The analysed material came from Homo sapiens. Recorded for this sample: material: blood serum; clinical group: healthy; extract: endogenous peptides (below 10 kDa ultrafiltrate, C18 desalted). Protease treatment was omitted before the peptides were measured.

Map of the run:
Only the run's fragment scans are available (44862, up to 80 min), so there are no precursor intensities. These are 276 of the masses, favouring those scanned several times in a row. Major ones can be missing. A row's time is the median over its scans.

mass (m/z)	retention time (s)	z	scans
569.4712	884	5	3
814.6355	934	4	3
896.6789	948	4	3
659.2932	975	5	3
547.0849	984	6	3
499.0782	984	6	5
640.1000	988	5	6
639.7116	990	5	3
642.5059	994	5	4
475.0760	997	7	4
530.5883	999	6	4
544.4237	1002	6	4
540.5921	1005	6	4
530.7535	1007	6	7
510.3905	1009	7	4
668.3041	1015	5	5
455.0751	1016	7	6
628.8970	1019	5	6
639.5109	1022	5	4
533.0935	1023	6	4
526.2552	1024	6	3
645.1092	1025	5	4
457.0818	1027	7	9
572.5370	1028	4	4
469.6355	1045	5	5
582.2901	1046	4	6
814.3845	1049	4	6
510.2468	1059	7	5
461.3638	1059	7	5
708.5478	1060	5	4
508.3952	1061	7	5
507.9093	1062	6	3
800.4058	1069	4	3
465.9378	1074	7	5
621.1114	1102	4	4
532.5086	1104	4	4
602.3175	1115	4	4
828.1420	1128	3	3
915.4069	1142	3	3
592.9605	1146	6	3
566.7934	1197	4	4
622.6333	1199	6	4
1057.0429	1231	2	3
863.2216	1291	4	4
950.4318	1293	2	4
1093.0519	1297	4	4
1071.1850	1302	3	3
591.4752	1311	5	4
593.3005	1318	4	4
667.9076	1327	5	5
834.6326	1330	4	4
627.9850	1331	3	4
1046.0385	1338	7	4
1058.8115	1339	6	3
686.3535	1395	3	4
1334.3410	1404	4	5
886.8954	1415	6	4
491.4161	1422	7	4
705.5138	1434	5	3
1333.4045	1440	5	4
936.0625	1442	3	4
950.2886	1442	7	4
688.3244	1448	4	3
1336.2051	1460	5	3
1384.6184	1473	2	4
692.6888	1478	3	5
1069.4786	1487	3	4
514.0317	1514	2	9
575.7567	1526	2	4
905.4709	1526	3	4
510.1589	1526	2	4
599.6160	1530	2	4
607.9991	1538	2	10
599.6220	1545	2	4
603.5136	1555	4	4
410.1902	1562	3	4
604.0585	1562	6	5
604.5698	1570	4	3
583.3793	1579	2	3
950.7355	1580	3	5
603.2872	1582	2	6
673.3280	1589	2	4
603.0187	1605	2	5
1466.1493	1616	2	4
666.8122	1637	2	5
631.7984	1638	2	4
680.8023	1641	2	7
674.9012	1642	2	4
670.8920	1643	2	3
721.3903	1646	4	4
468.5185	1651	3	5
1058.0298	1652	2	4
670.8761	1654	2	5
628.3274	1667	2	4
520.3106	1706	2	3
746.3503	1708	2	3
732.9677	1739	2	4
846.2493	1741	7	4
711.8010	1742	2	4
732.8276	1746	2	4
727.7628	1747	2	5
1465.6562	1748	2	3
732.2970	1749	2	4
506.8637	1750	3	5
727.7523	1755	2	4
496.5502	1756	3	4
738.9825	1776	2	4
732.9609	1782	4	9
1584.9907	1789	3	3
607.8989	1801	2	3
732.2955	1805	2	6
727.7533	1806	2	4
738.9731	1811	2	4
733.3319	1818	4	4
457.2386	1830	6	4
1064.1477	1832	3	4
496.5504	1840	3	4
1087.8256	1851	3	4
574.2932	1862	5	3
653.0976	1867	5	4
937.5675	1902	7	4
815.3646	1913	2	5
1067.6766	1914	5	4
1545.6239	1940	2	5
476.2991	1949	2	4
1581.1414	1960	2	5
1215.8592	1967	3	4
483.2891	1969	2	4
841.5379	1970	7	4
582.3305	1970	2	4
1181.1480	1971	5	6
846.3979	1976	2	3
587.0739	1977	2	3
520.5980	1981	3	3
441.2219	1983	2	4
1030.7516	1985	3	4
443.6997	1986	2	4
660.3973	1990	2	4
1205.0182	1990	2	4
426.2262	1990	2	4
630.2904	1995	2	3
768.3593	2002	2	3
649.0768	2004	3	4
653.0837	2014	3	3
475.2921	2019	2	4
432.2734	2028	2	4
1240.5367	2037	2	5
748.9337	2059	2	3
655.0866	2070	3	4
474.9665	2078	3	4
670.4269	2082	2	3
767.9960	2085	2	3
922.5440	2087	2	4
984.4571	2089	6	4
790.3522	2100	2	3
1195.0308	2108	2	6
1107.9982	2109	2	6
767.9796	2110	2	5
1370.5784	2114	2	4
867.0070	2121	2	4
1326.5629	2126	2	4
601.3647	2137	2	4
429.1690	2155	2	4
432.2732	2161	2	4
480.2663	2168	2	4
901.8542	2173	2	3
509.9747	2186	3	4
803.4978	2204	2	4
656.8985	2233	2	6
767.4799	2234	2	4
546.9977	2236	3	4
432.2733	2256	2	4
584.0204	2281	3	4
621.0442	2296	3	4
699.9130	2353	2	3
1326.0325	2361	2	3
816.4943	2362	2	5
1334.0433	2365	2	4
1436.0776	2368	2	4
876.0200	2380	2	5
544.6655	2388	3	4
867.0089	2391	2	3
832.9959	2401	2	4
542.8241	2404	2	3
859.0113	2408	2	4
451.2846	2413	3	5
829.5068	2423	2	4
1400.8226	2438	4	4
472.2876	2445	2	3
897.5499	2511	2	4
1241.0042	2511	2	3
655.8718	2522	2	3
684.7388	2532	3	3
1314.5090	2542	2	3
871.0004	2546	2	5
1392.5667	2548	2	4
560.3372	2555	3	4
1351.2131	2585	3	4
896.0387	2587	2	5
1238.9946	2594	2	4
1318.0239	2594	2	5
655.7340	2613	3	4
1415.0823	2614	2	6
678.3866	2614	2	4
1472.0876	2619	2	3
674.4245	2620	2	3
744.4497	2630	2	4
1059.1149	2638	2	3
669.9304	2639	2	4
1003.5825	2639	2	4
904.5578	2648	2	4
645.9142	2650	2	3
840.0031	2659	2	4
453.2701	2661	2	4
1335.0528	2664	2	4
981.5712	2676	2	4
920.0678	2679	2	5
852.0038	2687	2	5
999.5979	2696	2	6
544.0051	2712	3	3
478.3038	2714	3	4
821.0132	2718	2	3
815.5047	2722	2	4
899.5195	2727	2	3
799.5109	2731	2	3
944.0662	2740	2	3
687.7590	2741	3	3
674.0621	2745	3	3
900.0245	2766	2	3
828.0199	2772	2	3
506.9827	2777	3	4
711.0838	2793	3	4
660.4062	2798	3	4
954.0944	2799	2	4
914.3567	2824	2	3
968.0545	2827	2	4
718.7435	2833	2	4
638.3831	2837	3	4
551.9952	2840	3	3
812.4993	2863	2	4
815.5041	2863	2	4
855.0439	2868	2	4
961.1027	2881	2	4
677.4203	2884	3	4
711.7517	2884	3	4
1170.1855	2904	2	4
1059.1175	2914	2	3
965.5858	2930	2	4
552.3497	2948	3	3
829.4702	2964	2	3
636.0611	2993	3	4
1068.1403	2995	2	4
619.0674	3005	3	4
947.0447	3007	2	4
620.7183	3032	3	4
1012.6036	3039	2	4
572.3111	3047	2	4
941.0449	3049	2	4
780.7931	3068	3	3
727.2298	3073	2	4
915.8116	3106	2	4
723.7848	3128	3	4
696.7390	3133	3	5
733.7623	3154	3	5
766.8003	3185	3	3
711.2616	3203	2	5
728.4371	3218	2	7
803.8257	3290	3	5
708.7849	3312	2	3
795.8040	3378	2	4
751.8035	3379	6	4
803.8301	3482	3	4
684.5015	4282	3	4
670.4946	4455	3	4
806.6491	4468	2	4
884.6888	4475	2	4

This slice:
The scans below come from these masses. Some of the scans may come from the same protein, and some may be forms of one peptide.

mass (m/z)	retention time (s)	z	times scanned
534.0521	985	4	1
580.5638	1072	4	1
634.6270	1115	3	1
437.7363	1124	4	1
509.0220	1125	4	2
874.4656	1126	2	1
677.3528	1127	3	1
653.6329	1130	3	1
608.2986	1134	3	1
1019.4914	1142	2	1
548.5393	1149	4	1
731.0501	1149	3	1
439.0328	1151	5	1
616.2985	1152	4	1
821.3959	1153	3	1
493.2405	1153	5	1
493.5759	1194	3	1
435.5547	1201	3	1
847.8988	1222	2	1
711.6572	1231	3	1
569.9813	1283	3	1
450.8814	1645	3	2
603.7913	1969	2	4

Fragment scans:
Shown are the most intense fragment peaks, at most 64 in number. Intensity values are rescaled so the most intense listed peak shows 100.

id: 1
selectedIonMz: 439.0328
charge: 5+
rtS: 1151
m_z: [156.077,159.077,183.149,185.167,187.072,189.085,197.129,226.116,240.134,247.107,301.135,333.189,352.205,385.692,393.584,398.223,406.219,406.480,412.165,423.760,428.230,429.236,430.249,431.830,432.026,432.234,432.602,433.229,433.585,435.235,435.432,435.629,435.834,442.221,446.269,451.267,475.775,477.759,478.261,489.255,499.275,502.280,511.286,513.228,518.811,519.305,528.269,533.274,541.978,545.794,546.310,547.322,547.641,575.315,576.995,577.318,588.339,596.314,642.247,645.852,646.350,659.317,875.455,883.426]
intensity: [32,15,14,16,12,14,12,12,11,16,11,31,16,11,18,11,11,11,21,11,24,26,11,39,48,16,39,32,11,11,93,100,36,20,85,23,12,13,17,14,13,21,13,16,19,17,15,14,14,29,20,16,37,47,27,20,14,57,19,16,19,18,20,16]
Fragment matches:
- y3, 333.19
- y4, 446.27
- y5, 575.32
- y6++, 352.21
- y8, 875.46
- y9++, 502.28
- y10++, 545.79
- y11++, 596.31
- y12++, 645.85
- y2-H2O, 159.08
- b3-H2O, 412.17
- b5-H2O, 642.25
- b7-H2O, 883.43
- b7-H2O++, 442.22
- precursor-H2O^5, 435.43
- precursor-NH3^5, 435.63
- internal-TS, 189.09
- y12++ M+1, 646.35
Best candidate: EYHTEKLVTSKGDKELRTG
Confidence: very high
Protein: Fibrinogen alpha chain (FGA, P02671)

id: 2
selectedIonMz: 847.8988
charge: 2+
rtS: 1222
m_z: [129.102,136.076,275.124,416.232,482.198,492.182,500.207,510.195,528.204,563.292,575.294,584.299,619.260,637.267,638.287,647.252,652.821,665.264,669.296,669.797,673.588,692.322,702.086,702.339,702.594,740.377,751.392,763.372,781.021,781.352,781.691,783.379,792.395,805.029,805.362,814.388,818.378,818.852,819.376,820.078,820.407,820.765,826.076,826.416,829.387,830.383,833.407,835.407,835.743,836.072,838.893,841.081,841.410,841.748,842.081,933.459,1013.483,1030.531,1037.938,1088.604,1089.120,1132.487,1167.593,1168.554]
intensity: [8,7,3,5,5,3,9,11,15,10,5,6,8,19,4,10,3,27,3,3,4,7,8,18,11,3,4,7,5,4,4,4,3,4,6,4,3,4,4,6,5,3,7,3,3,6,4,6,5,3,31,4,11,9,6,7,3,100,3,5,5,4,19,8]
Fragment matches:
- y4, 416.23
- y5, 563.29
- y7, 763.37
- y10, 1030.53
- y11, 1167.59
- y11++, 584.30
- y12++, 652.82
- y15++, 783.38
- b5, 528.20
- b6, 665.26
- b11, 1132.49
- y11-H2O++, 575.29
- b5-H2O, 510.20
- b6-H2O, 647.25
- a5, 500.21
- a6, 637.27
- precursor-H2O++, 838.89
- internal-HH, 275.12
Best candidate: ESSSHHPGIAEFPSRG
Confidence: high
Protein: Fibrinogen alpha chain (FGA, P02671)

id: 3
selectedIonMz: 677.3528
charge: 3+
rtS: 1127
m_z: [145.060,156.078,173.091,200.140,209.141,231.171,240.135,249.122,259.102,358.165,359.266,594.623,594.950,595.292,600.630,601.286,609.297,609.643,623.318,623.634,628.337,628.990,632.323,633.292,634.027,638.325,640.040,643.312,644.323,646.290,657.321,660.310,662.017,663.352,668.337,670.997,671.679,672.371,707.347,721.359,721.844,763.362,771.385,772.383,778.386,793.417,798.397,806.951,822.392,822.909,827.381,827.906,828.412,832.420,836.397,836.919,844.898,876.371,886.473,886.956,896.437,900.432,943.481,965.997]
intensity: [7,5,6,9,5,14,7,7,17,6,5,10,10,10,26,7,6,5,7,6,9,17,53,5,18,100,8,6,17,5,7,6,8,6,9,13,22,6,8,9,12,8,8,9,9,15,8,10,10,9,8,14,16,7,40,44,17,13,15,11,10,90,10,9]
Fragment matches:
- y2, 231.17
- y3, 359.27
- y13++, 793.42
- y15++, 886.47
- y16++, 943.48
- b2, 145.06
- b3, 259.10
- b4, 358.17
- b13++, 721.36
- b15++, 836.40
- b16++, 900.43
- b14-NH3++, 763.36
- b15-H2O++, 827.38
- precursor-NH3+++, 671.68
Best candidate: SGNVSPGTRREYHTEKLV
Confidence: high
Protein: Fibrinogen alpha chain (FGA, P02671)

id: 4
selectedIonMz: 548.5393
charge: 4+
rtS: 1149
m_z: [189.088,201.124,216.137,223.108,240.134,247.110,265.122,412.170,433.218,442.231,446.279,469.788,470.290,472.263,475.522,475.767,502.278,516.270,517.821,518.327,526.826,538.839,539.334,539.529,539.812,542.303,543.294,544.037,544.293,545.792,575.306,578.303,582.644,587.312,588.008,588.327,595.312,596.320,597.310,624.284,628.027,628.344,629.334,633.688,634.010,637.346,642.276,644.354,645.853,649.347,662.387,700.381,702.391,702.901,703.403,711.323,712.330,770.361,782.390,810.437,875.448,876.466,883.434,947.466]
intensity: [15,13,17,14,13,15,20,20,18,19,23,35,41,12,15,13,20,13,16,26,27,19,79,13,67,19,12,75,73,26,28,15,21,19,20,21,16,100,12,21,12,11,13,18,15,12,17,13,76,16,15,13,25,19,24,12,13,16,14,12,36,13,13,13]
The same neutral mass as scan 1, in a different charge state and at about the same time. Shared peaks include that scan's y4, y5, y8, y9++, y10++, y11++ and y12++.
Fragment matches:
- y4, 446.28
- y5, 575.31
- y6, 703.40
- y8, 875.45
- y9++, 502.28
- y10++, 545.79
- y11++, 596.32
- y12++, 645.85
- y13++, 702.39
- y17+++, 633.69
- y11-H2O++, 587.31
- y12-NH3++, 637.35
- b3-H2O, 412.17
- b6-H2O, 770.36
- b7-H2O, 883.43
- a2, 265.12
- precursor-H2O++++, 544.04
- precursor-NH3++++, 544.29
- internal-VT, 201.12
Best candidate: EYHTEKLVTSKGDKELRTG
Confidence: very high
Protein: Fibrinogen alpha chain (FGA, P02671)

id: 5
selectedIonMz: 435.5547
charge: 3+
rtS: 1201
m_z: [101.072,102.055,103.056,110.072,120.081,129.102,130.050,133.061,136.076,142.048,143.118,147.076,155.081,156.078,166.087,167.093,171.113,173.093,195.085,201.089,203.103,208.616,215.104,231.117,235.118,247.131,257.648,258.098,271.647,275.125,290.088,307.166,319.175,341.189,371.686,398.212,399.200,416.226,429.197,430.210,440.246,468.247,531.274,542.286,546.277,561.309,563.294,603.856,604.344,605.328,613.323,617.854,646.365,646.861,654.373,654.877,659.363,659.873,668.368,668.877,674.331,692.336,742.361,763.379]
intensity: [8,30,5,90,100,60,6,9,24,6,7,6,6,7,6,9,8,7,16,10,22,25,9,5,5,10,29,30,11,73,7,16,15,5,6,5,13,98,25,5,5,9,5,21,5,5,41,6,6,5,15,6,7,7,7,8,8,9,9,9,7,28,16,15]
Against scan 2, the neutral mass is about 390.14 Da lighter. The peaks in common include scan 2's y4, y5 and y7. Moved by the same mass: scan 2's b6 to 275.13 (b2 here), b11 to 742.36 (b7 here).
Fragment matches:
- y3, 319.18
- y4, 416.23
- y4++, 208.62
- y5, 563.29
- y6, 692.34
- y7, 763.38
- b2, 275.13
- b4, 429.20
- b4++, 215.10
- b5, 542.29
- b5++, 271.65
- b6, 613.32
- b6++, 307.17
- b7, 742.36
- b7++, 371.69
- y4-H2O, 398.21
- y4-NH3, 399.20
- y5-NH3, 546.28
- y6-H2O, 674.33
- a2, 247.13
- internal-GI-CO, 143.12
- internal-PG, 155.08
- internal-GI, 171.11
- internal-AE-CO, 173.09
- internal-AE, 201.09
- internal-HP, 235.12
- internal-PGIAE, 468.25
- imm E, 102.06
- imm H, 110.07
- imm F, 120.08
Best candidate: HHPGIAEFPSRG
Confidence: very high
Protein: Fibrinogen alpha chain (FGA, P02671)

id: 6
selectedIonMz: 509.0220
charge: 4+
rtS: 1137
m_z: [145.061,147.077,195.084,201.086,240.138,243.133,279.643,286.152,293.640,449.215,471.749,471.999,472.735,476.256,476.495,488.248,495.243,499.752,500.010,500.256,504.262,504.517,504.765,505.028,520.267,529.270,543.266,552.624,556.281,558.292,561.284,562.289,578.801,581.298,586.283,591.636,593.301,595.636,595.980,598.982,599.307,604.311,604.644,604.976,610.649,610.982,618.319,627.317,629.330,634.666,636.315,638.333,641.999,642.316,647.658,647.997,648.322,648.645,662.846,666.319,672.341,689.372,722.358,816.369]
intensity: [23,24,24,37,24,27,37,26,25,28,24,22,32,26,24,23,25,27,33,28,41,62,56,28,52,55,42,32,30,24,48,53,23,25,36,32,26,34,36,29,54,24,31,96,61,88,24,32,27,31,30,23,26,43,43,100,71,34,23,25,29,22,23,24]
Fragment matches:
- y4, 504.26
- y5, 561.28
- y6, 689.37
- b2, 286.15
- b3, 449.22
- b4, 586.28
- b4++, 293.64
- b6, 816.37
- b7++, 472.74
- b8++, 529.27
- b9++, 578.80
- b10++, 629.33
- b16+++, 634.67
- y2-H2O, 243.13
- b8-H2O++, 520.27
- precursor-H2O++++, 504.52
- precursor-NH3++++, 504.77
Best candidate: REYHTEKLVTSKGDKEL
Confidence: very high
Protein: Fibrinogen alpha chain (FGA, P02671)

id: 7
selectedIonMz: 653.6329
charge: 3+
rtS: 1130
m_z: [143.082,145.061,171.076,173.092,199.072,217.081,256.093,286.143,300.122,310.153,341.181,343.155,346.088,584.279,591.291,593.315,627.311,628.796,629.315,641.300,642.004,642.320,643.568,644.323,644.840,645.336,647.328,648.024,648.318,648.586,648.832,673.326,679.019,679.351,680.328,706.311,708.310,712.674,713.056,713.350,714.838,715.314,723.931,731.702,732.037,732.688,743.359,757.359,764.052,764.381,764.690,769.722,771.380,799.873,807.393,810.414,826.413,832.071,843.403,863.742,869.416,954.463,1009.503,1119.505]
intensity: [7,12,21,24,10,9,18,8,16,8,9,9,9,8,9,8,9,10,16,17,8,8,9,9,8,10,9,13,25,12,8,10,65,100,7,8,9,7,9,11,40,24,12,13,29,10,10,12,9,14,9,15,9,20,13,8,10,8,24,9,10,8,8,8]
Fragment matches:
- y2, 173.09
- y3, 310.15
- y7, 708.31
- y12++, 641.30
- y13++, 714.84
- y14++, 771.38
- y15++, 799.87
- y16++, 843.40
- b2, 145.06
- y13-NH3++, 706.31
- b3-H2O, 256.09
Best candidate: GSESGIFTNTKESSSHHPG
Confidence: very high
Protein: Fibrinogen alpha chain (FGA, P02671)

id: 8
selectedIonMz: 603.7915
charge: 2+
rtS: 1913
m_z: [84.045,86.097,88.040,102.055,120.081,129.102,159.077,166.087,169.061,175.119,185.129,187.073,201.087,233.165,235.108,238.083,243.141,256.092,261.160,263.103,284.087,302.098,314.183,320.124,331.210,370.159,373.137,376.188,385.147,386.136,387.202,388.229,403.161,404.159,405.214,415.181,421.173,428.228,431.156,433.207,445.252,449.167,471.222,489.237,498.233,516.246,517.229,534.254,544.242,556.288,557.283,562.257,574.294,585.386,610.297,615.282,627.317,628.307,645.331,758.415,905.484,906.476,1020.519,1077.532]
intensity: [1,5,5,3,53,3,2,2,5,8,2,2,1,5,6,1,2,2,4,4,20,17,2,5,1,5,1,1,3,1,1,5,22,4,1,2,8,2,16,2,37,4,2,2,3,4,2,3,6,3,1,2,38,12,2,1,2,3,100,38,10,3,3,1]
Fragment matches:
- y1, 175.12
- y3, 331.21
- y4, 388.23
- y5, 445.25
- y6, 574.29
- y7, 645.33
- y8, 758.42
- y9, 905.48
- y10, 1020.52
- y11, 1077.53
- b2, 187.07
- b3, 302.10
- b4, 449.17
- b5, 562.26
- y3-NH3, 314.18
- y5-NH3, 428.23
- y6-H2O, 556.29
- y7-H2O, 627.32
- y7-NH3, 628.31
- b2-H2O, 169.06
- b3-H2O, 284.09
- b4-H2O, 431.16
- b5-H2O, 544.24
- b6-H2O, 615.28
- a1, 102.06
- a2, 159.08
- a4, 421.17
- a5, 534.25
- internal-LA, 185.13
- internal-AE, 201.09
- internal-FL-CO, 233.17
- internal-DF-CO, 235.11
- internal-FL, 261.16
- internal-DF, 263.10
- internal-GDF, 320.12
- internal-DFL, 376.19
- internal-GDFL, 433.21
- imm E-H2O, 84.05
- imm L/I, 86.10
- imm D, 88.04
- imm F, 120.08
Best candidate: EGDFLAEGGGVR
Confidence: very high
Protein: Fibrinogen alpha chain (FGA, P02671)

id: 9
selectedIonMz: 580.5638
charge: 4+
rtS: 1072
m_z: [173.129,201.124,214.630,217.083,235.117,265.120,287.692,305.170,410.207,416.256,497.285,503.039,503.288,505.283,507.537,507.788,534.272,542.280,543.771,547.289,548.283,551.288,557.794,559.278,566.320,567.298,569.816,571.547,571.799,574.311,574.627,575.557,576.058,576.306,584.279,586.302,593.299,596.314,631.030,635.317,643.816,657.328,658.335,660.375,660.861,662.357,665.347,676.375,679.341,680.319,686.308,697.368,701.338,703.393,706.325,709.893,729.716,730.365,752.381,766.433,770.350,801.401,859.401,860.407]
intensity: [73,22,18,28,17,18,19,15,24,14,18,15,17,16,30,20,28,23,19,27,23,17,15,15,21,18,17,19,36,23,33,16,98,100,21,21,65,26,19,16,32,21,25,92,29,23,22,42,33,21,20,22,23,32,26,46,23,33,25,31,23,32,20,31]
Relative to scan 4, this peptide measures about 128.10 Da heavier. Shifted by that mass, divided by the ion's charge: that scan's y9++ to 566.32 (y10++ here), y11++ to 660.38 (y12++ here), y12++ to 709.89 (y13++ here), y13++ to 766.43 (y14++ here), y17+++ to 676.38 (y18+++ here).
Fragment matches:
- y5++, 287.69
- y7++, 416.26
- y10++, 566.32
- y12++, 660.38
- y13++, 709.89
- y14++, 766.43
- y18+++, 676.38
- y18++++, 507.54
- b9++, 551.29
- b6-H2O, 770.35
- b9-H2O++, 542.28
- a2, 265.12
- precursor-H2O++++, 576.06
- precursor-NH3++++, 576.31
- y18++++ M+1, 507.79
Best candidate: EYHTEKLVTSKGDKELRTGK
Confidence: high
Protein: Fibrinogen alpha chain (FGA, P02671)

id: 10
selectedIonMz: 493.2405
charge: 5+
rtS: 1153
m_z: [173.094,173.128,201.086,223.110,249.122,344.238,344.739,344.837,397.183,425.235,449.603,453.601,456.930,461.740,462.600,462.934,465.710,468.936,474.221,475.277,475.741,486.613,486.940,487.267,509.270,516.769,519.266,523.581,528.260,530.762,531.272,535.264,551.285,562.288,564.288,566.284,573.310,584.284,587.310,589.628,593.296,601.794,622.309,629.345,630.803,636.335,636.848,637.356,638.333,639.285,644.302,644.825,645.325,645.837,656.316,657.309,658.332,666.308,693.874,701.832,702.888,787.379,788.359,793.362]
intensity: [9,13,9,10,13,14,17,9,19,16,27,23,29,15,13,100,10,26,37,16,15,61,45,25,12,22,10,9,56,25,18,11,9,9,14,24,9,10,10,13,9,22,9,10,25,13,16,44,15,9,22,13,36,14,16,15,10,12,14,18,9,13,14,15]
Fragment matches:
- y10++, 528.26
- y11++, 601.79
- y13++, 701.83
- b3++, 173.09
- b7, 793.36
- b7++, 397.18
- b9++, 474.22
- b10++, 530.76
- b11++, 566.28
- b12++, 630.80
- y12-H2O++, 657.31
- b9-NH3++, 465.71
- b15-H2O++, 787.38
Best candidate: KESSSHHPGIAEFPSRGKSSSYS
Confidence: high
Protein: Fibrinogen alpha chain (FGA, P02671)

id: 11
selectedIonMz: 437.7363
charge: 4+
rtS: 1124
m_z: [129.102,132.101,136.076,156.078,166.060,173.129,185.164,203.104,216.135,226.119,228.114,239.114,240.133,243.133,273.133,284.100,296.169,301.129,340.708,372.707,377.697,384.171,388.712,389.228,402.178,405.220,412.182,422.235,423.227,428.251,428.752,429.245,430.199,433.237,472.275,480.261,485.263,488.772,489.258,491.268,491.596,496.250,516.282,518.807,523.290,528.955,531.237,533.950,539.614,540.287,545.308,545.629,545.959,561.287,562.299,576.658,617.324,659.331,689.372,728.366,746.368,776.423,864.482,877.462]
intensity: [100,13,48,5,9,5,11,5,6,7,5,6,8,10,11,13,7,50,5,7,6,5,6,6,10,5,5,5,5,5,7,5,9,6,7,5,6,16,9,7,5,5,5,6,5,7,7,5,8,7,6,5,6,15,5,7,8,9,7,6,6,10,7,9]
Compared with scan 6, this peptide measures about 285.14 Da lighter. Recurring here: scan 6's y5 and y6. Moved by the same mass, divided by the ion's charge: scan 6's b16+++ to 539.61 (b14+++ here).
Fragment matches:
- y1, 132.10
- y5, 561.29
- y6, 689.37
- y7, 776.42
- y7++, 388.71
- y8, 877.46
- y9++, 488.77
- y10++, 545.31
- y14+++, 528.96
- b2, 301.13
- b3, 402.18
- b14+++, 539.61
- y2-H2O, 243.13
- y9-NH3++, 480.26
- b3-H2O, 384.17
- b6-H2O++, 377.70
- a2, 273.13
- precursor-H2O++++, 433.24
- internal-KGDK, 429.25
- internal-TEKL, 472.28
- internal-HTEK, 496.25
- imm Y, 136.08
Best candidate: YHTEKLVTSKGDKEL
Confidence: very high
Protein: Fibrinogen alpha chain (FGA, P02671)

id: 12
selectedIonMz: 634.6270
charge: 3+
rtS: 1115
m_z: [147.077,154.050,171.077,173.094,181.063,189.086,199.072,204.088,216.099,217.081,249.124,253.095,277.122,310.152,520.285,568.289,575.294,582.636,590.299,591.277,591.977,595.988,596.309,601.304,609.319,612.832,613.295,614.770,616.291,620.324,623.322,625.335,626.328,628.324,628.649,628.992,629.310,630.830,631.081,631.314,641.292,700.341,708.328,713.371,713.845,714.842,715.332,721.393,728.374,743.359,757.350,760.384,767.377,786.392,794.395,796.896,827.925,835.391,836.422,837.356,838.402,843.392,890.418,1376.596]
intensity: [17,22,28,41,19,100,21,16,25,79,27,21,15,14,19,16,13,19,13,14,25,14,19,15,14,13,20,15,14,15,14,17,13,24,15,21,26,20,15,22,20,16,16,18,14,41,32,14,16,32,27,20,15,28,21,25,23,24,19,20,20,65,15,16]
Compared with scan 7, the neutral mass is about 57.02 Da lighter. Recurring here: scan 7's y2, y3, y13++ and y16++.
Fragment matches:
- y2, 173.09
- y3, 310.15
- y8, 837.36
- y13++, 714.84
- y16++, 843.39
- b2, 217.08
- b12++, 641.29
- b2-H2O, 199.07
- a2, 189.09
Best candidate: SESGIFTNTKESSSHHPG
Confidence: high
Protein: Fibrinogen alpha chain (FGA, P02671)

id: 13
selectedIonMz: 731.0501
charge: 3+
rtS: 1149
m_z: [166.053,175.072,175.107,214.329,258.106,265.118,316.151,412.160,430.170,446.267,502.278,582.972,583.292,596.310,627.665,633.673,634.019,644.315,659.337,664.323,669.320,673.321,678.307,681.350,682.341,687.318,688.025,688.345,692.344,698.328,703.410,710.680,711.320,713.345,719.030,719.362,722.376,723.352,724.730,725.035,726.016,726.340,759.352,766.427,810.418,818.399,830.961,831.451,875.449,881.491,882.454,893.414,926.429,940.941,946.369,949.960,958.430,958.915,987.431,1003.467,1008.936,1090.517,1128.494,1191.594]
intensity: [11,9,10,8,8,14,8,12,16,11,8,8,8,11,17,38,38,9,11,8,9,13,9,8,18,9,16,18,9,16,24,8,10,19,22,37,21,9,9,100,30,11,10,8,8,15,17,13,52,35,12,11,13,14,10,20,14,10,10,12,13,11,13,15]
Same neutral mass as scan 4, in a different charge state and at about the same time. The peaks in common include that scan's y4, y6, y8, y9++, y11++ and y17+++.
Fragment matches:
- y4, 446.27
- y6, 703.41
- y8, 875.45
- y9++, 502.28
- y11++, 596.31
- y14++, 766.43
- y15++, 830.96
- y16++, 881.49
- y17+++, 633.67
- b3, 430.17
- b3-H2O, 412.16
- a2, 265.12
- precursor-H2O+++, 725.04
Best candidate: EYHTEKLVTSKGDKELRTG
Confidence: high
Protein: Fibrinogen alpha chain (FGA, P02671)

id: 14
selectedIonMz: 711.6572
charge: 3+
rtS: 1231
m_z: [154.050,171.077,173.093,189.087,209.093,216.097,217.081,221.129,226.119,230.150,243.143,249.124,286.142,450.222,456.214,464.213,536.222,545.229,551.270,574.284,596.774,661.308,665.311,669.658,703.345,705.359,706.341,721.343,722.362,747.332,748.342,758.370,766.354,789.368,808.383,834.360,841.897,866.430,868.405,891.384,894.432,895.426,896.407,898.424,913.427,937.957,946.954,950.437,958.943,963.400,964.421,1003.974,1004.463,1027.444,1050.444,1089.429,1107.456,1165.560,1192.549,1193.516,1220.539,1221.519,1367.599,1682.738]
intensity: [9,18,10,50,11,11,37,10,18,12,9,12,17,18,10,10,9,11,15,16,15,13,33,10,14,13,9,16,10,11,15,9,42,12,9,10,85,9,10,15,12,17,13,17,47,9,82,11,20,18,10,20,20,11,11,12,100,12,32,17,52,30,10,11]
Fragment matches:
- y4, 450.22
- y5, 551.27
- y6, 665.31
- y7, 766.35
- y8, 913.43
- y18++, 958.94
- b2, 217.08
- b7, 747.33
- b8, 834.36
- b9, 963.40
- b10, 1050.44
- b11, 1107.46
- b12, 1220.54
- b13, 1367.60
- y7-H2O, 748.34
- y8-H2O, 895.43
- y8-NH3, 896.41
- y18-NH3++, 950.44
- b11-H2O, 1089.43
- b11-H2O++, 545.23
- a2, 189.09
- a12, 1192.55
- internal-TN, 216.10
- internal-FT-CO, 221.13
- internal-TK, 230.15
- internal-FT, 249.12
- internal-FTNT, 464.21
Best candidate: SETESRGSESGIFTNTKESS
Confidence: very high
Protein: Fibrinogen alpha chain (FGA, P02671)

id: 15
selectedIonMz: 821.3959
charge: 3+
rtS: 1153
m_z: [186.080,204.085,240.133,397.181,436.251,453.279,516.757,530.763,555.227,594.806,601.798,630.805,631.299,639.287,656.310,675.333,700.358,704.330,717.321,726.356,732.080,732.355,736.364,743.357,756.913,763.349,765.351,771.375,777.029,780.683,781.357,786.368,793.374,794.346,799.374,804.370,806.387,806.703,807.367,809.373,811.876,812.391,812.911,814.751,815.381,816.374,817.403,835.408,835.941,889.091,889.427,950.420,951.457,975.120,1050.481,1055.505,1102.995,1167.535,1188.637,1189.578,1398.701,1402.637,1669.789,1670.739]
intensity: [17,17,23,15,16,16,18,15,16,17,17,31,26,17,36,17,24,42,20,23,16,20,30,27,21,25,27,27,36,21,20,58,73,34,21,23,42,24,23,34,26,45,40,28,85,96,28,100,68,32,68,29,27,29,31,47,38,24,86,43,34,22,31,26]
The same neutral mass as scan 10, at another charge and at about the same time. Shared peaks include scan 10's b7, b7++, b10++, b12++ and y11++.
Fragment matches:
- y10, 1055.51
- y11++, 601.80
- y13, 1402.64
- y16, 1669.79
- y16++, 835.41
- y21++, 1103.00
- y22++, 1167.54
- b6, 656.31
- b7, 793.37
- b7++, 397.18
- b10++, 530.76
- b12++, 630.81
- b13++, 704.33
- y20-H2O++, 1050.48
- b2-H2O, 240.13
- precursor-H2O+++, 815.38
Best candidate: KESSSHHPGIAEFPSRGKSSSYS
Confidence: high
Protein: Fibrinogen alpha chain (FGA, P02671)

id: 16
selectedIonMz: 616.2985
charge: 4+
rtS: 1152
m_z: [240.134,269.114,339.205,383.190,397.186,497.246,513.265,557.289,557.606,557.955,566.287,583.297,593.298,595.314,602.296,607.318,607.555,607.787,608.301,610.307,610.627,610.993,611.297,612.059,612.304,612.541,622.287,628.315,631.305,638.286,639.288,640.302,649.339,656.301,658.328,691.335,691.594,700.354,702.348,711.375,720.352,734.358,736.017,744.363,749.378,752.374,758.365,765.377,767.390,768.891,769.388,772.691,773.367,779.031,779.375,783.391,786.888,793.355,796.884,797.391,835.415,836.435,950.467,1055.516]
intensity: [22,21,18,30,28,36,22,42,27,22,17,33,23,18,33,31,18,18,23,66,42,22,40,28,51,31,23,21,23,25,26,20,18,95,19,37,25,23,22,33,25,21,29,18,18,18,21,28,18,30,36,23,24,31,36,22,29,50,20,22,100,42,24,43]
Same neutral mass as scan 15, at another charge and at about the same time. Shared peaks include that scan's b6, b7, b7++, y10 and y16++.
Fragment matches:
- y2, 269.11
- y10, 1055.52
- y15++, 786.89
- y16++, 835.42
- b6, 656.30
- b7, 793.36
- b7++, 397.19
- b11++, 566.29
- b17+++, 602.30
- y6-H2O, 640.30
- y14-H2O++, 749.38
- b2-H2O, 240.13
- b6-H2O, 638.29
- b12-NH3++, 622.29
- internal-PGIA, 339.21
Best candidate: KESSSHHPGIAEFPSRGKSSSYS
Confidence: high
Protein: Fibrinogen alpha chain (FGA, P02671)

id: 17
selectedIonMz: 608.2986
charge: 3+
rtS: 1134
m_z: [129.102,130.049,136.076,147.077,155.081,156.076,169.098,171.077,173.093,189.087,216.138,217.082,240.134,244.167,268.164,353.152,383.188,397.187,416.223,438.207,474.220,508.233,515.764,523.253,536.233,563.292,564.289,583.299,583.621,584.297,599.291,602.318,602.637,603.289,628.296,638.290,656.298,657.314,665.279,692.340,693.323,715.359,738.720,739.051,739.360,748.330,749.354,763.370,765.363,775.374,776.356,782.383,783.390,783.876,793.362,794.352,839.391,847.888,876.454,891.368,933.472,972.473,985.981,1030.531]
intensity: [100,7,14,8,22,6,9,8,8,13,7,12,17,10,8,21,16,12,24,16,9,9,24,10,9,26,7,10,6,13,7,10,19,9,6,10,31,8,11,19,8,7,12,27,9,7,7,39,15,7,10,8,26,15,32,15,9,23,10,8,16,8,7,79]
Against scan 2, the neutral mass is about 128.09 Da heavier. Shared peaks include that scan's y4, y5, y7, y10, y11++ and y15++. Moved by the same mass: scan 2's b5 to 656.30 (b6 here), b6 to 793.36 (b7 here).
Fragment matches:
- y4, 416.22
- y5, 563.29
- y6, 692.34
- y7, 763.37
- y8, 876.45
- y9, 933.47
- y10, 1030.53
- y10++, 515.76
- y11++, 584.30
- y15++, 783.39
- y16++, 847.89
- b3++, 173.09
- b6, 656.30
- b7, 793.36
- b7++, 397.19
- b9++, 474.22
- y16-NH3++, 839.39
- b2-H2O, 240.13
- b6-H2O, 638.29
- a7, 765.36
- internal-PG, 155.08
- internal-ES-CO, 189.09
- internal-ES, 217.08
- internal-PGI, 268.16
Best candidate: KESSSHHPGIAEFPSRG
Confidence: very high
Protein: Fibrinogen alpha chain (FGA, P02671)

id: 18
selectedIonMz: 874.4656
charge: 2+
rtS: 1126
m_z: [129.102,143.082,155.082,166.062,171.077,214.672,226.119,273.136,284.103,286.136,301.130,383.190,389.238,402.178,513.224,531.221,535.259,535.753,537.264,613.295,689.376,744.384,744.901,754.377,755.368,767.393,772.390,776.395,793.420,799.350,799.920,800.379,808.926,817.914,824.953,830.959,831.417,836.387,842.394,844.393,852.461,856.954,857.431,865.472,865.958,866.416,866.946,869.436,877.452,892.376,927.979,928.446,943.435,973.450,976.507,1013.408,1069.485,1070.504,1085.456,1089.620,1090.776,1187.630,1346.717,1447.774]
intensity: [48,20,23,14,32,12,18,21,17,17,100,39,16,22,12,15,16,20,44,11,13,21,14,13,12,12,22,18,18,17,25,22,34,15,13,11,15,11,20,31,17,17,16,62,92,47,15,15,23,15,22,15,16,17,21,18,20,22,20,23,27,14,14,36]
Same neutral mass as scan 11, in a different charge state and at about the same time. The peaks in common include scan 11's b2, b3, y6 and y8.
Fragment matches:
- y3, 389.24
- y6, 689.38
- y7, 776.40
- y8, 877.45
- y9, 976.51
- y10, 1089.62
- y12, 1346.72
- y13, 1447.77
- b2, 301.13
- b3, 402.18
- b4, 531.22
- b6, 772.39
- b10, 1187.63
- b13++, 744.38
- b14++, 808.93
- b6-H2O, 754.38
- b6-NH3, 755.37
- b14-H2O++, 799.92
- a2, 273.14
- precursor-H2O++, 865.47
- precursor-NH3++, 865.96
Best candidate: YHTEKLVTSKGDKEL
Confidence: very high
Protein: Fibrinogen alpha chain (FGA, P02671)

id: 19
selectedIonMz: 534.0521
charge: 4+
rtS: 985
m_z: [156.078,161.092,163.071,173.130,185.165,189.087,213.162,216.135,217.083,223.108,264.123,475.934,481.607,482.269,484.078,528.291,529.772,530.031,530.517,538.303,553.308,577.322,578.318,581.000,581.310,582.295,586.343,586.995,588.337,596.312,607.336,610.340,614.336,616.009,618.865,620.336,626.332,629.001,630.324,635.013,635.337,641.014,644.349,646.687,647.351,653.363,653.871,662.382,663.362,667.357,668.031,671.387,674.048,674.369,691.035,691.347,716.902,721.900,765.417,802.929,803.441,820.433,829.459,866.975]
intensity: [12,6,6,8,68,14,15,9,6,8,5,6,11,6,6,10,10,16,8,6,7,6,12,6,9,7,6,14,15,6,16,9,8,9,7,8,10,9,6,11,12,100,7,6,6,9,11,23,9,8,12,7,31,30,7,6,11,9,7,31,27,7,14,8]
Fragment matches:
- y2, 163.07
- y3, 264.12
- y6, 620.34
- y11++, 588.34
- y13++, 716.90
- y15++, 802.93
- y16++, 866.98
- y16+++, 578.32
- y17+++, 607.34
- y18+++, 641.01
- y19+++, 674.05
- b2, 213.16
- y12-NH3++, 644.35
- y14-H2O++, 765.42
- a2, 185.17
- internal-TS-CO, 161.09
- internal-TS, 189.09
- internal-SK, 216.14
Best candidate: LVTSKGDKELRTGKEKVTSG
Confidence: very high
Protein: Fibrinogen alpha chain (FGA, P02671)

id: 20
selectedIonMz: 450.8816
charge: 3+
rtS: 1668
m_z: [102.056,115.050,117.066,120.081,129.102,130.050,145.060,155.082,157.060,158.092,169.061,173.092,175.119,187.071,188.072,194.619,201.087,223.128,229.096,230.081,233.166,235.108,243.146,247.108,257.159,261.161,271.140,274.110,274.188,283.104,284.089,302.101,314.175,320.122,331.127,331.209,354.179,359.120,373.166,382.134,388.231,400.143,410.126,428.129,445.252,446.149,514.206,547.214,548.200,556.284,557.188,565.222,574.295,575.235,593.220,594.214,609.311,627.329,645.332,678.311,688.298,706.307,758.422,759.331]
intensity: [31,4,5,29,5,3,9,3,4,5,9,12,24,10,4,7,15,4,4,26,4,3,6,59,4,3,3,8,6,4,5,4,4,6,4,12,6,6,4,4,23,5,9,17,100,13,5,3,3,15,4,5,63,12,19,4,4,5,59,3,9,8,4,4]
Compared with scan 8, this peptide measures about 144.05 Da heavier. The peaks in common include that scan's y1, y3, y4, y5, y6, y7 and y8. Shifted by that mass: scan 8's b2 to 331.13 (b4 here), b3 to 446.15 (b5 here), b4 to 593.22 (b6 here), b5 to 706.31 (b7 here).
Fragment matches:
- y1, 175.12
- y2, 274.19
- y3, 331.21
- y4, 388.23
- y4++, 194.62
- y5, 445.25
- y5++, 223.13
- y6, 574.30
- y7, 645.33
- y8, 758.42
- b2, 145.06
- b4, 331.13
- b5, 446.15
- b6, 593.22
- b7, 706.31
- y1-NH3, 158.09
- y2-NH3, 257.16
- y6-H2O, 556.28
- b7-H2O, 688.30
- b8-H2O, 759.33
- a2, 117.07
- a6, 565.22
- a7, 678.31
- internal-GG, 115.05
- internal-GE-H2O, 169.06
- internal-AE-CO, 173.09
- internal-GE, 187.07
- internal-AE, 201.09
- internal-FL-CO, 233.17
- internal-FL, 261.16
- internal-GGGV, 271.14
- internal-EGD-H2O, 284.09
- internal-EGD, 302.10
- internal-GDF, 320.12
- internal-GEGD, 359.12
- imm E, 102.06
- imm F, 120.08
Best candidate: SGEGDFLAEGGGVR
Confidence: very high
Protein: Fibrinogen alpha chain (FGA, P02671)

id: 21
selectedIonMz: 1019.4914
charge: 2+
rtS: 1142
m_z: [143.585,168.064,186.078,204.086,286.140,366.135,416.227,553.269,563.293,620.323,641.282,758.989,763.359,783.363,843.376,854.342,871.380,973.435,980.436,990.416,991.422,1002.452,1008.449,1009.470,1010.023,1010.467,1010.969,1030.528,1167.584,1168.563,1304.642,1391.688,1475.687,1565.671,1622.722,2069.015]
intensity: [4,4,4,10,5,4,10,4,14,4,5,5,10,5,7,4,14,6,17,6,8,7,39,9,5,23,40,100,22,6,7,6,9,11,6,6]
Against scan 17, the neutral mass is about 215.09 Da heavier. The peaks in common include that scan's y4, y5, y7 and y10. Moved by the same mass: scan 17's b6 to 871.38 (b8 here), b7 to 1008.45 (b9 here).
Fragment matches:
- y4, 416.23
- y5, 563.29
- y7, 763.36
- y10, 1030.53
- y11, 1167.58
- y12, 1304.64
- y13, 1391.69
- y15++, 783.36
- b8, 871.38
- b9, 1008.45
- b14, 1475.69
- b9-NH3, 991.42
- precursor-H2O++, 1010.47
- precursor-NH3++, 1010.97
Best candidate: NTKESSSHHPGIAEFPSRG
Confidence: high
Protein: Fibrinogen alpha chain (FGA, P02671)

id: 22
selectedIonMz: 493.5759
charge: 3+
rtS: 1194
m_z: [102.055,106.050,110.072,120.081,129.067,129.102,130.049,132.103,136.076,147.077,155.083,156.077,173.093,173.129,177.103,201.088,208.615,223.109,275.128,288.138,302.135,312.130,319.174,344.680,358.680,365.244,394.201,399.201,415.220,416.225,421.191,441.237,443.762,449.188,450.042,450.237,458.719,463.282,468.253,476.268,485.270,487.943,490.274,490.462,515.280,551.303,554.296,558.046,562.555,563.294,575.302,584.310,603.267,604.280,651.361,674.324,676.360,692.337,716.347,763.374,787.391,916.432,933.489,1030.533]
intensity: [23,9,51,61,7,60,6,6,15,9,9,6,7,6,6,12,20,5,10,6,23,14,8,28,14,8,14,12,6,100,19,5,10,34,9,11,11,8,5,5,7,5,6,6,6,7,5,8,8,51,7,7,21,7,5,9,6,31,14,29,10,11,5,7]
Relative to scan 5, the neutral mass is about 174.06 Da heavier. The peaks in common include scan 5's y3, y4, y4++, y5, y6 and y7. Shifted by that mass, divided by the ion's charge: scan 5's b2 to 449.19 (b4 here), b4 to 603.27 (b6 here), b4++ to 302.14 (b6++ here), b5 to 716.35 (b7 here), b5++ to 358.68 (b7++ here).
Fragment matches:
- y3, 319.17
- y4, 416.23
- y4++, 208.62
- y5, 563.29
- y6, 692.34
- y7, 763.37
- y9, 933.49
- y10, 1030.53
- y11++, 584.31
- b3, 312.13
- b4, 449.19
- b6, 603.27
- b6++, 302.14
- b7, 716.35
- b7++, 358.68
- b8, 787.39
- b8++, 394.20
- b9, 916.43
- b9++, 458.72
- y4-NH3, 399.20
- y6-H2O, 674.32
- y11-H2O++, 575.30
- a2, 147.08
- internal-PG, 155.08
- internal-AE-CO, 173.09
- internal-AE, 201.09
- internal-HH, 275.13
- imm E, 102.06
- imm H, 110.07
- imm F, 120.08
Best candidate: SSHHPGIAEFPSRG
Confidence: very high
Protein: Fibrinogen alpha chain (FGA, P02671)

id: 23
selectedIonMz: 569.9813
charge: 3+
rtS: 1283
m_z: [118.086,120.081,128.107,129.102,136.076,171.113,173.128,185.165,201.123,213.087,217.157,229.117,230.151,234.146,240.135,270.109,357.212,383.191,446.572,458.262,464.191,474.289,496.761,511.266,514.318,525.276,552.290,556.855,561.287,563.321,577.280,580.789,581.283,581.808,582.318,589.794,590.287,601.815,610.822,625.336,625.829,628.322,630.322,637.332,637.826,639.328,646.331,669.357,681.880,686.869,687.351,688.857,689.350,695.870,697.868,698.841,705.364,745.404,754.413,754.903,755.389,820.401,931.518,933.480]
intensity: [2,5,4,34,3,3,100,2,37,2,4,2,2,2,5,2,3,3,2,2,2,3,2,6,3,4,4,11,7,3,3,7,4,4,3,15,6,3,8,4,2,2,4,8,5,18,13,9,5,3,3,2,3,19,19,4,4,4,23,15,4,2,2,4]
Fragment matches:
- y1, 118.09
- y2, 217.16
- y4, 474.29
- y10++, 563.32
- y12++, 669.36
- y13++, 697.87
- y14++, 754.41
- b2, 201.12
- b13++, 681.88
- y13-H2O++, 688.86
- y13-NH3++, 689.35
- y14-H2O++, 745.40
- a2, 173.13
- internal-IG, 171.11
- internal-PD, 213.09
- internal-EV, 229.12
- internal-TK, 230.15
- internal-GPD, 270.11
- internal-KEV, 357.21
- internal-IGPD, 383.19
- internal-KEVT, 458.26
Best candidate: TVIGPDGHKEVTKEVV
Confidence: very high
Protein: Fibrinogen alpha chain (FGA, P02671)

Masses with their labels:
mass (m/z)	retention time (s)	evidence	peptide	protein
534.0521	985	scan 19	LVTSKGDKELRTGKEKVTSG	FGA
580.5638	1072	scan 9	EYHTEKLVTSKGDKELRTGK	FGA
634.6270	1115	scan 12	SESGIFTNTKESSSHHPG	FGA
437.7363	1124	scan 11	YHTEKLVTSKGDKEL	FGA
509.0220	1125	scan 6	REYHTEKLVTSKGDKEL	FGA
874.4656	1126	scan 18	YHTEKLVTSKGDKEL	FGA
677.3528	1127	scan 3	SGNVSPGTRREYHTEKLV	FGA
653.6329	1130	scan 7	GSESGIFTNTKESSSHHPG	FGA
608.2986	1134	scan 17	KESSSHHPGIAEFPSRG	FGA
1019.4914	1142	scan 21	NTKESSSHHPGIAEFPSRG	FGA
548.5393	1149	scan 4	EYHTEKLVTSKGDKELRTG	FGA
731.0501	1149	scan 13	EYHTEKLVTSKGDKELRTG	FGA
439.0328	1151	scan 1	EYHTEKLVTSKGDKELRTG	FGA
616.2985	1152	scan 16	KESSSHHPGIAEFPSRGKSSSYS	FGA
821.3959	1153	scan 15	KESSSHHPGIAEFPSRGKSSSYS	FGA
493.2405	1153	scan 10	KESSSHHPGIAEFPSRGKSSSYS	FGA
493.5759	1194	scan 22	SSHHPGIAEFPSRG	FGA
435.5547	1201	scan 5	HHPGIAEFPSRG	FGA
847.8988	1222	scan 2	ESSSHHPGIAEFPSRG	FGA
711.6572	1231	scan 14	SETESRGSESGIFTNTKESS	FGA
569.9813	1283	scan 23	TVIGPDGHKEVTKEVV	FGA
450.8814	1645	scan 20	SGEGDFLAEGGGVR	FGA
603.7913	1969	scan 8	EGDFLAEGGGVR	FGA

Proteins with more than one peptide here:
- Scans 1, 2, 3, 4, 5, 6, 7, 8, 9, 10, 11, 12, 13, 14, 15, 16, 17, 18, 19, 20, 21, 22 and 23: 18 peptides of Fibrinogen alpha chain (FGA, P02671). These scans cover residues 22-35, 417-452, 468-483 and 542-580 of its 866 residues.